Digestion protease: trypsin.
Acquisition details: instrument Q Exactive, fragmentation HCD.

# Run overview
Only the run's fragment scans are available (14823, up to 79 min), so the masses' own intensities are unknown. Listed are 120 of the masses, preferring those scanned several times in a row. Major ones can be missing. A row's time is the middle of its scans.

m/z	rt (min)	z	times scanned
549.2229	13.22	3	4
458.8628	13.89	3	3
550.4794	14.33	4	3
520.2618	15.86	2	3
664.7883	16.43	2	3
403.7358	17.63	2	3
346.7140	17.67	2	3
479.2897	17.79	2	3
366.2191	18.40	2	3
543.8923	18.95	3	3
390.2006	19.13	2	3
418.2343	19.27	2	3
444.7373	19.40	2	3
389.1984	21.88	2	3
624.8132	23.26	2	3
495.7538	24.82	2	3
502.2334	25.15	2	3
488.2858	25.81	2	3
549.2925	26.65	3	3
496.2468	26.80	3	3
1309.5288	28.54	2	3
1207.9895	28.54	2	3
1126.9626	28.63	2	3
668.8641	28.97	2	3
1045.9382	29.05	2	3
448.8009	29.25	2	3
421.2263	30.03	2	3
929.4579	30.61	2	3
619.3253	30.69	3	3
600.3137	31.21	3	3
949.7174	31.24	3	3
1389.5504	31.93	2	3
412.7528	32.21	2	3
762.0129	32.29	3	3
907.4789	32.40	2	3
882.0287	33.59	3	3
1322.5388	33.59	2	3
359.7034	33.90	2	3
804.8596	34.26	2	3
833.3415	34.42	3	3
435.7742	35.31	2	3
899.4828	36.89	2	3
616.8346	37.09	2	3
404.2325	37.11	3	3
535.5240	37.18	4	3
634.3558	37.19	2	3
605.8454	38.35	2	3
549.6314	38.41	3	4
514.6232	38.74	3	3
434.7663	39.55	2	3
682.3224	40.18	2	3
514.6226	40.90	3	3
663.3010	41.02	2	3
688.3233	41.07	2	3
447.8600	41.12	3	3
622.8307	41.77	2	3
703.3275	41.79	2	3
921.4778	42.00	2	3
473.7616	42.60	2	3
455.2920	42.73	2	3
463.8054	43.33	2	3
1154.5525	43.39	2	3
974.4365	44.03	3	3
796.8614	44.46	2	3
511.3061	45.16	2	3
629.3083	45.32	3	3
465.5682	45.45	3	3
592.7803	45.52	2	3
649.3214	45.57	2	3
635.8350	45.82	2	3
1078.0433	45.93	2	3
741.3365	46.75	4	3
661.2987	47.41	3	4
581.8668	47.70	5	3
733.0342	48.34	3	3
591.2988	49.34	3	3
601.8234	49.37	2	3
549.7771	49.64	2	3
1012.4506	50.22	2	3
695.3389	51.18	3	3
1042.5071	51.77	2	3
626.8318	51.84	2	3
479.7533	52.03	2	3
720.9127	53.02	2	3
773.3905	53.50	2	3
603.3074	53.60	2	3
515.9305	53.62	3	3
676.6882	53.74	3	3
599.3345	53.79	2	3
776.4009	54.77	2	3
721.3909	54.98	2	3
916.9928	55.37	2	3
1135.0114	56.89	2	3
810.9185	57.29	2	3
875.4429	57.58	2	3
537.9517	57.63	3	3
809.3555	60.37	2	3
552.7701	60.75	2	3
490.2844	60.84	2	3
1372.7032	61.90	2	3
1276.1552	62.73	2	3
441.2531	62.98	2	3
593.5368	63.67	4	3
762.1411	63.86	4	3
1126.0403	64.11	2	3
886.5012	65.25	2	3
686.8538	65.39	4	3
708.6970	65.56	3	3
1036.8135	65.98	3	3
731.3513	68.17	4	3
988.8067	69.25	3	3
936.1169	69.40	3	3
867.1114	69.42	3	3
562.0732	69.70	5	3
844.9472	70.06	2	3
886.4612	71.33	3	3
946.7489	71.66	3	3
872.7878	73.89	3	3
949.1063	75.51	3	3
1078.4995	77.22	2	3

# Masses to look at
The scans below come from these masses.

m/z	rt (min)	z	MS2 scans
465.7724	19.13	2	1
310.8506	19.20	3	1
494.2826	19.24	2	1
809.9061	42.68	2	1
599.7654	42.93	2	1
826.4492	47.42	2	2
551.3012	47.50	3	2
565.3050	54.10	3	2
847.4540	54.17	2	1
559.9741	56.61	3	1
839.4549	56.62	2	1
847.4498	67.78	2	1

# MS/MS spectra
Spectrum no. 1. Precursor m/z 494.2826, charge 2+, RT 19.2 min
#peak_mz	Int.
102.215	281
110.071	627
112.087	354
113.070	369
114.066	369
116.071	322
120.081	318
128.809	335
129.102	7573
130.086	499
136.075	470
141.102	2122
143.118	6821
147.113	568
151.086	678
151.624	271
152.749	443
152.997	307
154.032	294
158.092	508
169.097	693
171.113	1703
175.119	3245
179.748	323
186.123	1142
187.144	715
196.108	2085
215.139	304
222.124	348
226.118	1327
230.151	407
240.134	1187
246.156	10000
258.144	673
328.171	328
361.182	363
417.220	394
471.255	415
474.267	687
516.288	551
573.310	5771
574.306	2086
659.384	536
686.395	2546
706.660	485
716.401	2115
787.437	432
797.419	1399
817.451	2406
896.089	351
First choice: GLTGK[Carbamidomethyl]LDAR
Est. probability: 90%
Marked peaks:
mz,ion
112.087,R-17 immonium
143.118,a(2)
158.092,y(1)-17
171.113,b(2)
175.119,y(1)
187.144,internal LT-28
215.139,internal LT
246.156,y(2)
361.182,y(3)
471.255,internal GK[Carbamidomethyl]LD
474.267,y(4)
659.384,y(5)
716.401,y(6)
817.451,y(7)

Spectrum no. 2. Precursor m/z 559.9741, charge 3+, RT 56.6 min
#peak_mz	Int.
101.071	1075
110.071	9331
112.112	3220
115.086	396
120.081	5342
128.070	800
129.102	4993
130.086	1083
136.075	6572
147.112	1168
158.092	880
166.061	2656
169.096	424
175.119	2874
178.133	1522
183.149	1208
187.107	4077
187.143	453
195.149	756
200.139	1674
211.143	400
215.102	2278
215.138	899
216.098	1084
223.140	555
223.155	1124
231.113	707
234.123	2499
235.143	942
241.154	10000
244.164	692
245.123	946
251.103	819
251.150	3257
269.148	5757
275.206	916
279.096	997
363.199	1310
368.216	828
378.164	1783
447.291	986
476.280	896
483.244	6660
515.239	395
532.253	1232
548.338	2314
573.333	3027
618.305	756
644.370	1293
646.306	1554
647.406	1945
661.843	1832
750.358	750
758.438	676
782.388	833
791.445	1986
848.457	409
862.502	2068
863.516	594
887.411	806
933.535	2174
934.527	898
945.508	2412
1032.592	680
First choice: [Delta:H(2)C(2)]-EIVDYVASQVTTAKK
Est. probability: 90%
Marked peaks:
mz,ion
101.071,Q immonium
128.070,a(1)
129.102,y(1)-18
130.086,y(1)-17
136.075,Y immonium
147.112,y(1)
241.154,a(2)
269.148,b(2)
275.206,y(2)
368.216,b(3)
378.164,internal VDY
447.291,y(4)
483.244,b(4)
548.338,y(5)
646.306,b(5)
647.406,y(6)
758.438,y(7)-17
862.502,y(8)
933.535,y(9)
1032.592,y(10)

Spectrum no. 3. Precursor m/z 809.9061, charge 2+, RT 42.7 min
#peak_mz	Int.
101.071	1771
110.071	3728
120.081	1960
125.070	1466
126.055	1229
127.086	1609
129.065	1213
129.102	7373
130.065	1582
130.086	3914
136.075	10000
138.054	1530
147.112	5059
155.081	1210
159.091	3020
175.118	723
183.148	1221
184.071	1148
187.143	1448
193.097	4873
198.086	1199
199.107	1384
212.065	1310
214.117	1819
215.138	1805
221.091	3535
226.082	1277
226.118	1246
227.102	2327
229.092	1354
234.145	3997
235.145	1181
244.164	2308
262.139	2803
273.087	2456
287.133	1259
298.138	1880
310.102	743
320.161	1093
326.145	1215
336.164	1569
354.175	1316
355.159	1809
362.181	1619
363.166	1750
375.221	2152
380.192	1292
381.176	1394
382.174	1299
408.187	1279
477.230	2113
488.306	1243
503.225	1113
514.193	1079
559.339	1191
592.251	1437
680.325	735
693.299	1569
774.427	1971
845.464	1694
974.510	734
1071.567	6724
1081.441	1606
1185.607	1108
First choice: GYVNNPEATNALIDK
Est. probability: 99%
Marked peaks:
mz,ion
129.102,y(1)-18
130.086,y(1)-17
136.075,Y immonium
147.112,y(1)
193.097,a(2)
221.091,b(2)
262.139,y(2)
287.133,internal ATN
298.138,internal PEA
320.161,b(3)
326.145,internal NNP
375.221,y(3)
488.306,y(4)
559.339,y(5)
774.427,y(7)
845.464,y(8)
974.510,y(9)
1071.567,y(10)
1185.607,y(11)

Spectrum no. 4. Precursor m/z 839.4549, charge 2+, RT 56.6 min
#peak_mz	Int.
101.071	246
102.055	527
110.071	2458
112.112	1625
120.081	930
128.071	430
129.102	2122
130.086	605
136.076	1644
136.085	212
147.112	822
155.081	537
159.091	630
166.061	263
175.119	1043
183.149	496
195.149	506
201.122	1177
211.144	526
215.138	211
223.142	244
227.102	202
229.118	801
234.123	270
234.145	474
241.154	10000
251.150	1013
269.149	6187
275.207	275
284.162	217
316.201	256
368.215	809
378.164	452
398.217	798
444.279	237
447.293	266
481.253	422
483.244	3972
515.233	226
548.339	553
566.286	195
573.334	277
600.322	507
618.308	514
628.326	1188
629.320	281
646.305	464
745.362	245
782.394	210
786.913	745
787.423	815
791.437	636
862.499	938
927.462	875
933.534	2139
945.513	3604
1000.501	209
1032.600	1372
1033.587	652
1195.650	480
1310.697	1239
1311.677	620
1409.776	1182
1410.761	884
The same neutral mass as scan 2, at another charge and at about the same time. Shared peaks include that scan's b(5), y(1), y(2), y(4), y(5), y(8), y(9) and y(10).
First choice: [Delta:H(2)C(2)]-EIVDYVASQVTTAKK
Est. probability: 90%
Marked peaks:
mz,ion
101.071,Q immonium
102.055,E immonium
128.071,a(1)
129.102,y(1)-18
130.086,y(1)-17
136.076,Y immonium
147.112,y(1)
201.122,internal VT
241.154,a(2)
269.149,b(2)
275.207,y(2)
368.215,b(3)
378.164,internal VDY
447.293,y(4)
483.244,b(4)
548.339,y(5)
618.308,a(5)
646.305,b(5)
862.499,y(8)
933.534,y(9)
1032.600,y(10)
1195.650,y(11)
1310.697,y(12)
1409.776,y(13)

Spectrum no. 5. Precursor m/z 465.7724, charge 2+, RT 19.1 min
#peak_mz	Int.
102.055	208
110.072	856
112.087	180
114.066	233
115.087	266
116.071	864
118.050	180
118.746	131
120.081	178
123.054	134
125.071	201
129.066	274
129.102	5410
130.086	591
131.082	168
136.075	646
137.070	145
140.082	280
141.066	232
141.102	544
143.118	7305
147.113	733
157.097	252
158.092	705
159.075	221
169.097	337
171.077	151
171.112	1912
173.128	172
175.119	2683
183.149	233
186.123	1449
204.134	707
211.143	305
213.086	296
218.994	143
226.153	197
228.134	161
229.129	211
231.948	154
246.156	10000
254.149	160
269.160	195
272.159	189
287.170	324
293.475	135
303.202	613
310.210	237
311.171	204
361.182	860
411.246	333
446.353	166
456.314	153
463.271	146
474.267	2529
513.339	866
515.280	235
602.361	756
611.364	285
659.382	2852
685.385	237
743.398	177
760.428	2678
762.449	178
Against scan 1, this peptide measures about 57.02 Da lighter. Shared peaks include that scan's b(2), y(1), y(2), y(3) and y(4). Moved by the same mass: that scan's y(5) to 602.361, y(6) to 659.382, y(7) to 760.428.
First choice: GLTGKLDAR
Est. probability: 99%
Marked peaks:
mz,ion
112.087,R-17 immonium
131.082,internal TG-28
141.066,internal TG-18
143.118,a(2)
158.092,y(1)-17
159.075,internal TG
171.112,b(2)
175.119,y(1)
186.123,internal GK
229.129,y(2)-17
246.156,y(2)
254.149,b(3)-18
269.160,internal TGK-18
272.159,b(3)
287.170,internal TGK
311.171,b(4)-18
361.182,y(3)
474.267,y(4)
602.361,y(5)
659.382,y(6)
685.385,b(7)
743.398,y(7)-17
760.428,y(7)

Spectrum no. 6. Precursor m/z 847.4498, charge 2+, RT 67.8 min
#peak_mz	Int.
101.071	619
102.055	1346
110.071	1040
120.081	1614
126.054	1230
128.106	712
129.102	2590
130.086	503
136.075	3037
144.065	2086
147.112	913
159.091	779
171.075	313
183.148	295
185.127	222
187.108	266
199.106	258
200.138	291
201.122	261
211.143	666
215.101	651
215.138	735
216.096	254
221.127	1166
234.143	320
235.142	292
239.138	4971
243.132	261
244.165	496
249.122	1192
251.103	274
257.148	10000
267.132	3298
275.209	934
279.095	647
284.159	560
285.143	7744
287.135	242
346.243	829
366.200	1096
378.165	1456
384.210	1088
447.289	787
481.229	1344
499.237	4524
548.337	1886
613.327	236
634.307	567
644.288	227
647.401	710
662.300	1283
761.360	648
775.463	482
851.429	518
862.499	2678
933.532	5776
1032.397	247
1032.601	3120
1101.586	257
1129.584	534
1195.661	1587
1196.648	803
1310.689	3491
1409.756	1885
Compared with scan 2, the neutral mass is about 15.98 Da heavier. The peaks in common include that scan's y(1), y(2), y(4), y(5), y(6), y(8), y(9) and y(10). Shifted by that mass: scan 2's b(3) to 384.210, b(4) to 499.237, b(5) to 662.300.
First choice: [Acetyl]-EIVDYVASQVTTAKK
Est. probability: 80%
Marked peaks:
mz,ion
101.071,Q immonium
102.055,E immonium
129.102,y(1)-18
130.086,y(1)-17
136.075,Y immonium
144.065,a(1)
147.112,y(1)
187.108,internal VD-28
200.138,internal AK
201.122,internal VT
215.101,internal VD
216.096,internal SQ
251.103,internal DY-28
257.148,a(2)
267.132,b(2)-18
275.209,y(2)
279.095,internal DY
285.143,b(2)
287.135,internal ASQ
346.243,y(3)
366.200,b(3)-18
378.165,internal VDY
384.210,b(3)
447.289,y(4)
481.229,b(4)-18
499.237,b(4)
548.337,y(5)
634.307,a(5)
644.288,b(5)-18
647.401,y(6)
662.300,b(5)
775.463,y(7)
862.499,y(8)
933.532,y(9)
1032.601,y(10)
1195.661,y(11)
1310.689,y(12)
1409.756,y(13)

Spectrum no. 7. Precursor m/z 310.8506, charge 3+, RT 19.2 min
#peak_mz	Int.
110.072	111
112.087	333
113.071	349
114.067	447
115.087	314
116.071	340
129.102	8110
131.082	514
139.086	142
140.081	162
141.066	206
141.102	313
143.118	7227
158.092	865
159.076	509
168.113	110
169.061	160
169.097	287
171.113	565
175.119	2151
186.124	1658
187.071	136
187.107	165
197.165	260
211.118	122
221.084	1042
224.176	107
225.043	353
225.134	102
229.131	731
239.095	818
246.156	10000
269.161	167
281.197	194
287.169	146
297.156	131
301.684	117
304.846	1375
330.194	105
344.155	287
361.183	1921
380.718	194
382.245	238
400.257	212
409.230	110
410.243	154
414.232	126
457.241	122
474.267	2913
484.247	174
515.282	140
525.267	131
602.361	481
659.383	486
Same neutral mass as scan 5, at another charge and at about the same time. Shared peaks include that scan's b(2), y(1), y(2), y(3), y(4), y(5) and y(6).
First choice: GLTGKLDAR
Est. probability: 99%
Marked peaks:
mz,ion
112.087,R-17 immonium
131.082,internal TG-28
141.066,internal TG-18
143.118,a(2)
158.092,y(1)-17
159.076,internal TG
171.113,b(2)
175.119,y(1)
186.124,internal GK
187.071,internal DA
229.131,y(2)-17
246.156,y(2)
269.161,internal TGK-18
287.169,internal TGK
301.684,y(5)^2
304.846,parent-18^3
330.194,y(6)^2
344.155,y(3)-17
361.183,y(3)
380.718,y(7)^2
400.257,internal LTGK
414.232,internal GKLD
457.241,y(4)-17
474.267,y(4)
602.361,y(5)
659.383,y(6)

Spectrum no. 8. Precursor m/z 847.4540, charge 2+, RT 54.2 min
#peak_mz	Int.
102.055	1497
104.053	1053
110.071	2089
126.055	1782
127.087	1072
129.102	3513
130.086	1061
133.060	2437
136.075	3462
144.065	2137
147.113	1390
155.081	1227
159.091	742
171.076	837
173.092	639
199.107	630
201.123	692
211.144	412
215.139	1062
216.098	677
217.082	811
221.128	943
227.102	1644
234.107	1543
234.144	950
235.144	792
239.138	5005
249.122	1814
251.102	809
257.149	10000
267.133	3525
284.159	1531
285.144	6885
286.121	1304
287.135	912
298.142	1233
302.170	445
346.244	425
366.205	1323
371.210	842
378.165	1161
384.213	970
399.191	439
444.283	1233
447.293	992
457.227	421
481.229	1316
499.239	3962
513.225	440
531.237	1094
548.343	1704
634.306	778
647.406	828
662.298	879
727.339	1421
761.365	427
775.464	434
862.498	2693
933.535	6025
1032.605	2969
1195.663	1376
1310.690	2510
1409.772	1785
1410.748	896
Compared with scan 2, the neutral mass is about 15.99 Da heavier. Recurring here: that scan's y(1), y(4), y(5), y(6), y(8), y(9) and y(10). Moved by the same mass: that scan's b(2) to 285.144, b(3) to 384.213, b(4) to 499.239, b(5) to 662.298.
First choice: [Acetyl]-EIVDYVASQVTTAKK
Est. probability: 60%
Marked peaks:
mz,ion
102.055,E immonium
129.102,y(1)-18
130.086,y(1)-17
136.075,Y immonium
144.065,a(1)
147.113,y(1)
155.081,internal TA-18
173.092,internal TA
201.123,internal VT
216.098,internal SQ
257.149,a(2)
267.133,b(2)-18
284.159,internal VTT-18
285.144,b(2)
287.135,internal ASQ
302.170,internal VTT
346.244,y(3)
366.205,b(3)-18
378.165,internal VDY
384.213,b(3)
447.293,y(4)
481.229,b(4)-18
499.239,b(4)
548.343,y(5)
634.306,a(5)
647.406,y(6)
662.298,b(5)
761.365,b(6)
775.464,y(7)
862.498,y(8)
933.535,y(9)
1032.605,y(10)
1195.663,y(11)
1310.690,y(12)
1409.772,y(13)

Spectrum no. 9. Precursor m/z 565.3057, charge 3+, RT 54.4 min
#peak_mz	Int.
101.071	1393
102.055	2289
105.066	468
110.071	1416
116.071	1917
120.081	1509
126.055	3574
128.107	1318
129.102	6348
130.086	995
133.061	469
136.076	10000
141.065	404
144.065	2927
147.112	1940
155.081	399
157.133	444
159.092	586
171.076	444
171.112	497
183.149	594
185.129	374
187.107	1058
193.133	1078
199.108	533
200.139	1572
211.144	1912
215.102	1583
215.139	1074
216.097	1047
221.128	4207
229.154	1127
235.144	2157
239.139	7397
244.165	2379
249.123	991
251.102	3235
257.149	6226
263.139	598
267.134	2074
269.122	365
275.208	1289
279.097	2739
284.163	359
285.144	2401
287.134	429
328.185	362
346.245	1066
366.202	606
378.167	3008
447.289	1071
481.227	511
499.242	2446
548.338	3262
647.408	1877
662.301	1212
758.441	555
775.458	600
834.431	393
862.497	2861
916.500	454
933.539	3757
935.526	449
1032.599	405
Against scan 2, the neutral mass is about 15.99 Da heavier. Shared peaks include that scan's y(1), y(2), y(4), y(5), y(6), y(8), y(9) and y(10). Moved by the same mass: that scan's b(2) to 285.144, b(4) to 499.242, b(5) to 662.301.
First choice: [Acetyl]-EIVDYVASQVTTAKK
Est. probability: 70%
Marked peaks:
mz,ion
101.071,Q immonium
102.055,E immonium
129.102,y(1)-18
130.086,y(1)-17
136.076,Y immonium
144.065,a(1)
147.112,y(1)
171.112,internal VA
187.107,internal VD-28
200.139,internal AK
215.102,internal VD
216.097,internal SQ
235.144,internal YV-28
251.102,internal DY-28
257.149,a(2)
263.139,internal YV
267.134,b(2)-18
269.122,internal ASQ-18
275.208,y(2)
279.097,internal DY
285.144,b(2)
287.134,internal ASQ
328.185,internal IVD
346.245,y(3)
366.202,b(3)-18
378.167,internal VDY
447.289,y(4)
481.227,b(4)-18
499.242,b(4)
548.338,y(5)
647.408,y(6)
662.301,b(5)
758.441,y(7)-17
775.458,y(7)
862.497,y(8)
916.500,y(9)-17
933.539,y(9)
1032.599,y(10)

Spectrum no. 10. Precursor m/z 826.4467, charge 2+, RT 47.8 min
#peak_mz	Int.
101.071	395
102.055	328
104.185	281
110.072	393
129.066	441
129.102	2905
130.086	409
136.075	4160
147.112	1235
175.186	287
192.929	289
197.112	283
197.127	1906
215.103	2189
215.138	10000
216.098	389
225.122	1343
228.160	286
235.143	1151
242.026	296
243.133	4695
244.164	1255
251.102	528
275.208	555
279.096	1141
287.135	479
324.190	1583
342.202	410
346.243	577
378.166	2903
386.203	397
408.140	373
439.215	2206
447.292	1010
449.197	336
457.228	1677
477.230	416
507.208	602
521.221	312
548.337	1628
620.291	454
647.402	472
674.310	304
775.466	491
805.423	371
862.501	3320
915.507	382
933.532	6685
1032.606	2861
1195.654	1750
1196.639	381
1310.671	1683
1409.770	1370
Against scan 4, this peptide measures about 26.02 Da lighter. Shared peaks include scan 4's y(4), y(5), y(8), y(9), y(10), y(11), y(12) and y(13). Moved by the same mass: that scan's b(2) to 243.133, b(3) to 342.202, b(4) to 457.228, b(5) to 620.291.
First choice: EIVDYVASQVTTAKK
Est. probability: 99%
Marked peaks:
mz,ion
101.071,Q immonium
102.055,a(1)
129.102,y(1)-18
130.086,y(1)-17
136.075,Y immonium
147.112,y(1)
215.103,internal VD
215.138,a(2)
216.098,internal SQ
225.122,b(2)-18
243.133,b(2)
251.102,internal DY-28
275.208,y(2)
279.096,internal DY
287.135,internal ASQ
324.190,b(3)-18
342.202,b(3)
346.243,y(3)
378.166,internal VDY
386.203,internal VASQ
439.215,b(4)-18
447.292,y(4)
457.228,b(4)
477.230,internal VDYV
548.337,y(5)
620.291,b(5)
647.402,y(6)
775.466,y(7)
862.501,y(8)
933.532,y(9)
1032.606,y(10)
1195.654,y(11)
1310.671,y(12)
1409.770,y(13)

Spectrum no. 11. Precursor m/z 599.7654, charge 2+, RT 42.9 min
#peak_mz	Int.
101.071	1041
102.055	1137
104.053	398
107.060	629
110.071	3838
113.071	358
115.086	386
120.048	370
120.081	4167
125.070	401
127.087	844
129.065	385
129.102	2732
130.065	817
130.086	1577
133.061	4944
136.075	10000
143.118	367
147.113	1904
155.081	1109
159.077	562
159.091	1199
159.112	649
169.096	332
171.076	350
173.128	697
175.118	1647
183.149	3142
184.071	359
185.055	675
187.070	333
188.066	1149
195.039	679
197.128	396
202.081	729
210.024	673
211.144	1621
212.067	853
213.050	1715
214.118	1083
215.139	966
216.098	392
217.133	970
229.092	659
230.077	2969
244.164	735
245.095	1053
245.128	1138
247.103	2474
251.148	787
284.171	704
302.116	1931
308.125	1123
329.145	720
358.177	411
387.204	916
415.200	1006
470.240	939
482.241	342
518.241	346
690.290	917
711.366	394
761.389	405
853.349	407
First choice: GPM[Oxidation]IMSGYVNN
Est. probability: 95%
Marked peaks:
mz,ion
104.053,M immonium
127.087,a(2)
133.061,y(1)
136.075,Y immonium
155.081,b(2)
229.092,y(2)-18
230.077,y(2)-17
247.103,y(2)
302.116,b(3)
308.125,internal SGY
329.145,y(3)-17
358.177,internal PM[Oxidation]I
387.204,a(4)
415.200,b(4)
482.241,b(5)-64
690.290,b(7)
853.349,b(8)

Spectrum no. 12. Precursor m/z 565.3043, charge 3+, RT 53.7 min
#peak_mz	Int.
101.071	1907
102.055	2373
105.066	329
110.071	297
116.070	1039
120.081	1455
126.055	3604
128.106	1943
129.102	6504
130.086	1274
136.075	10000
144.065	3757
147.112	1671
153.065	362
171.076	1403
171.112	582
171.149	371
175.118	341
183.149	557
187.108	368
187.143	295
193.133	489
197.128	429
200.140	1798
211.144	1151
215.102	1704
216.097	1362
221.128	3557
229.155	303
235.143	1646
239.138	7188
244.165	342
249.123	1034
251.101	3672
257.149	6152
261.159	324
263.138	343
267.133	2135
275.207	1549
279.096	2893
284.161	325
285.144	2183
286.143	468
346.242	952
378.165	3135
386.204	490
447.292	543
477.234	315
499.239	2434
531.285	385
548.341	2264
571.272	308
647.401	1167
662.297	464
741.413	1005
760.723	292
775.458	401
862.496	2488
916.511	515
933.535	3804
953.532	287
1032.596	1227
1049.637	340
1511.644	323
Relative to scan 10, this peptide measures about 42.01 Da heavier. Recurring here: scan 10's y(3), y(4), y(5), y(6), y(7), y(8), y(9) and y(10). Shifted by that mass: that scan's b(2) to 285.144, b(4) to 499.239, b(5) to 662.297.
First choice: [Acetyl]-EIVDYVASQVTTAKK
Est. probability: 80%
Marked peaks:
mz,ion
101.071,Q immonium
102.055,E immonium
129.102,y(1)-18
130.086,y(1)-17
136.075,Y immonium
144.065,a(1)
147.112,y(1)
171.112,internal VA
187.108,internal VD-28
200.140,internal AK
215.102,internal VD
216.097,internal SQ
235.143,internal YV-28
251.101,internal DY-28
257.149,a(2)
263.138,internal YV
267.133,b(2)-18
275.207,y(2)
279.096,internal DY
285.144,b(2)
346.242,y(3)
378.165,internal VDY
386.204,internal VASQ
447.292,y(4)
477.234,internal VDYV
499.239,b(4)
548.341,y(5)
647.401,y(6)
662.297,b(5)
775.458,y(7)
862.496,y(8)
916.511,y(9)-17
933.535,y(9)
1032.596,y(10)

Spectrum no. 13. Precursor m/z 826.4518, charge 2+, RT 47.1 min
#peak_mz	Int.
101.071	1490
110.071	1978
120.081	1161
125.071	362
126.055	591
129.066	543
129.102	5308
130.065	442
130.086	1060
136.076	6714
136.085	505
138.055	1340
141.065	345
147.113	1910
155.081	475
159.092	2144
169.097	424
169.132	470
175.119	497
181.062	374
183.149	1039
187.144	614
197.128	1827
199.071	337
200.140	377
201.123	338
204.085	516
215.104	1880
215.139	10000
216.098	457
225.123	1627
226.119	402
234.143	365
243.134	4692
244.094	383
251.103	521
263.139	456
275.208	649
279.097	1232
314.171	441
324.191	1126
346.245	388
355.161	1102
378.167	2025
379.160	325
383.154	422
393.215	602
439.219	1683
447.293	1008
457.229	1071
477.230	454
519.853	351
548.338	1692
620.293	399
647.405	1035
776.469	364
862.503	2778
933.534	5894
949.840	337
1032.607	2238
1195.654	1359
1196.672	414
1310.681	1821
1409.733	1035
The same precursor as scan 10. Shared peaks include that scan's y(2), y(3), y(4), y(5), y(6), y(8), y(9) and y(10).
First choice: EIVDYVASQVTTAKK
Est. probability: 99%
Marked peaks:
mz,ion
101.071,Q immonium
129.102,y(1)-18
130.086,y(1)-17
136.076,Y immonium
147.113,y(1)
200.140,internal AK
201.123,internal VT
215.104,internal VD
215.139,a(2)
216.098,internal SQ
225.123,b(2)-18
243.134,b(2)
251.103,internal DY-28
263.139,internal YV
275.208,y(2)
279.097,internal DY
324.191,b(3)-18
346.245,y(3)
378.167,internal VDY
439.219,b(4)-18
447.293,y(4)
457.229,b(4)
477.230,internal VDYV
548.338,y(5)
620.293,b(5)
647.405,y(6)
862.503,y(8)
933.534,y(9)
1032.607,y(10)

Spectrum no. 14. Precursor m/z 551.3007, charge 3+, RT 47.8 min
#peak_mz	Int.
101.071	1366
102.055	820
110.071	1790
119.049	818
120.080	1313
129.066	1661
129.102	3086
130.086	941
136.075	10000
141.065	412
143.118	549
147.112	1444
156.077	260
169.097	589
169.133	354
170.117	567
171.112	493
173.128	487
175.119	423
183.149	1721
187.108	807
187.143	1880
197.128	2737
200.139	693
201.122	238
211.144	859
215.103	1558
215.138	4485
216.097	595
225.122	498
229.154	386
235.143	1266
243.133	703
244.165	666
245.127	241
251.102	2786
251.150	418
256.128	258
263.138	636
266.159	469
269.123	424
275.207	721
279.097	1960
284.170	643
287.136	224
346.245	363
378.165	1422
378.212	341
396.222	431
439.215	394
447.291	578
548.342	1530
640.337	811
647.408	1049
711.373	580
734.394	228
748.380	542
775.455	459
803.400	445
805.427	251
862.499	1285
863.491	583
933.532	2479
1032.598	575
Same neutral mass as scan 10, in a different charge state and at about the same time. Recurring here: scan 10's y(3), y(4), y(5), y(6), y(7), y(8), y(9) and y(10).
First choice: EIVDYVASQVTTAKK
Est. probability: 99%
Marked peaks:
mz,ion
101.071,Q immonium
102.055,a(1)
129.102,y(1)-18
130.086,y(1)-17
136.075,Y immonium
143.118,internal VA-28
147.112,y(1)
171.112,internal VA
173.128,internal VT-28
187.108,internal VD-28
200.139,internal AK
201.122,internal VT
215.103,internal VD
215.138,a(2)
216.097,internal SQ
225.122,b(2)-18
235.143,internal YV-28
243.133,b(2)
251.102,internal DY-28
263.138,internal YV
266.159,y(5)-17^2
269.123,internal ASQ-18
275.207,y(2)
279.097,internal DY
287.136,internal ASQ
346.245,y(3)
378.165,internal VDY
439.215,b(4)-18
447.291,y(4)
548.342,y(5)
647.408,y(6)
775.455,y(7)
862.499,y(8)
933.532,y(9)
1032.598,y(10)

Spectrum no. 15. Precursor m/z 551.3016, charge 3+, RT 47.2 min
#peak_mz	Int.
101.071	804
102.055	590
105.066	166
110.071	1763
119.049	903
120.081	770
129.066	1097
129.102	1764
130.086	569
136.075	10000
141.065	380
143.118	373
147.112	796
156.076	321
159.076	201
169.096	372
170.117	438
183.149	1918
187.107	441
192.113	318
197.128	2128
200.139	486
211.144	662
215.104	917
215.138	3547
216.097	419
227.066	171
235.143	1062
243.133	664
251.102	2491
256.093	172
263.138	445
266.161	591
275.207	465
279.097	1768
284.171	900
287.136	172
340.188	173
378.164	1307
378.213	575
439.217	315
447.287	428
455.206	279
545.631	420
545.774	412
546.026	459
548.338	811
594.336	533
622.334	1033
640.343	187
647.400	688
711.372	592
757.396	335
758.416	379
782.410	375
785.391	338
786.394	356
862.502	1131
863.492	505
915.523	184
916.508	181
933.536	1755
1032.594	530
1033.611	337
The same precursor as scan 14. Shared peaks include scan 14's y(1), y(2), y(4), y(5), y(6), y(8), y(9) and y(10).
First choice: EIVDYVASQVTTAKK
Est. probability: 99%
Marked peaks:
mz,ion
101.071,Q immonium
102.055,a(1)
129.102,y(1)-18
130.086,y(1)-17
136.075,Y immonium
141.065,internal AS-18
147.112,y(1)
159.076,internal AS
200.139,internal AK
215.138,a(2)
216.097,internal SQ
235.143,internal YV-28
243.133,b(2)
251.102,internal DY-28
263.138,internal YV
266.161,y(5)-17^2
275.207,y(2)
279.097,internal DY
287.136,internal ASQ
378.164,internal VDY
439.217,b(4)-18
447.287,y(4)
545.631,parent-17^3
548.338,y(5)
647.400,y(6)
862.502,y(8)
915.523,y(9)-18
916.508,y(9)-17
933.536,y(9)
1032.594,y(10)

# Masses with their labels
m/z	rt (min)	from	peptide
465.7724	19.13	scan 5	GLTGKLDAR
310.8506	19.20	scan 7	GLTGKLDAR
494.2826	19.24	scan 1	GLTGK[Carbamidomethyl]LDAR
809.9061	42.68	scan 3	GYVNNPEATNALIDK
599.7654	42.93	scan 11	GPM[Oxidation]IMSGYVNN
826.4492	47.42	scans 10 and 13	EIVDYVASQVTTAKK
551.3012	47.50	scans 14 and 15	EIVDYVASQVTTAKK
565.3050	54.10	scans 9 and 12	[Acetyl]-EIVDYVASQVTTAKK (uncertain)
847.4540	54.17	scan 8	[Acetyl]-EIVDYVASQVTTAKK (uncertain)
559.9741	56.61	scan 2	[Delta:H(2)C(2)]-EIVDYVASQVTTAKK
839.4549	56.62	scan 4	[Delta:H(2)C(2)]-EIVDYVASQVTTAKK
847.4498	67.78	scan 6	[Acetyl]-EIVDYVASQVTTAKK (uncertain)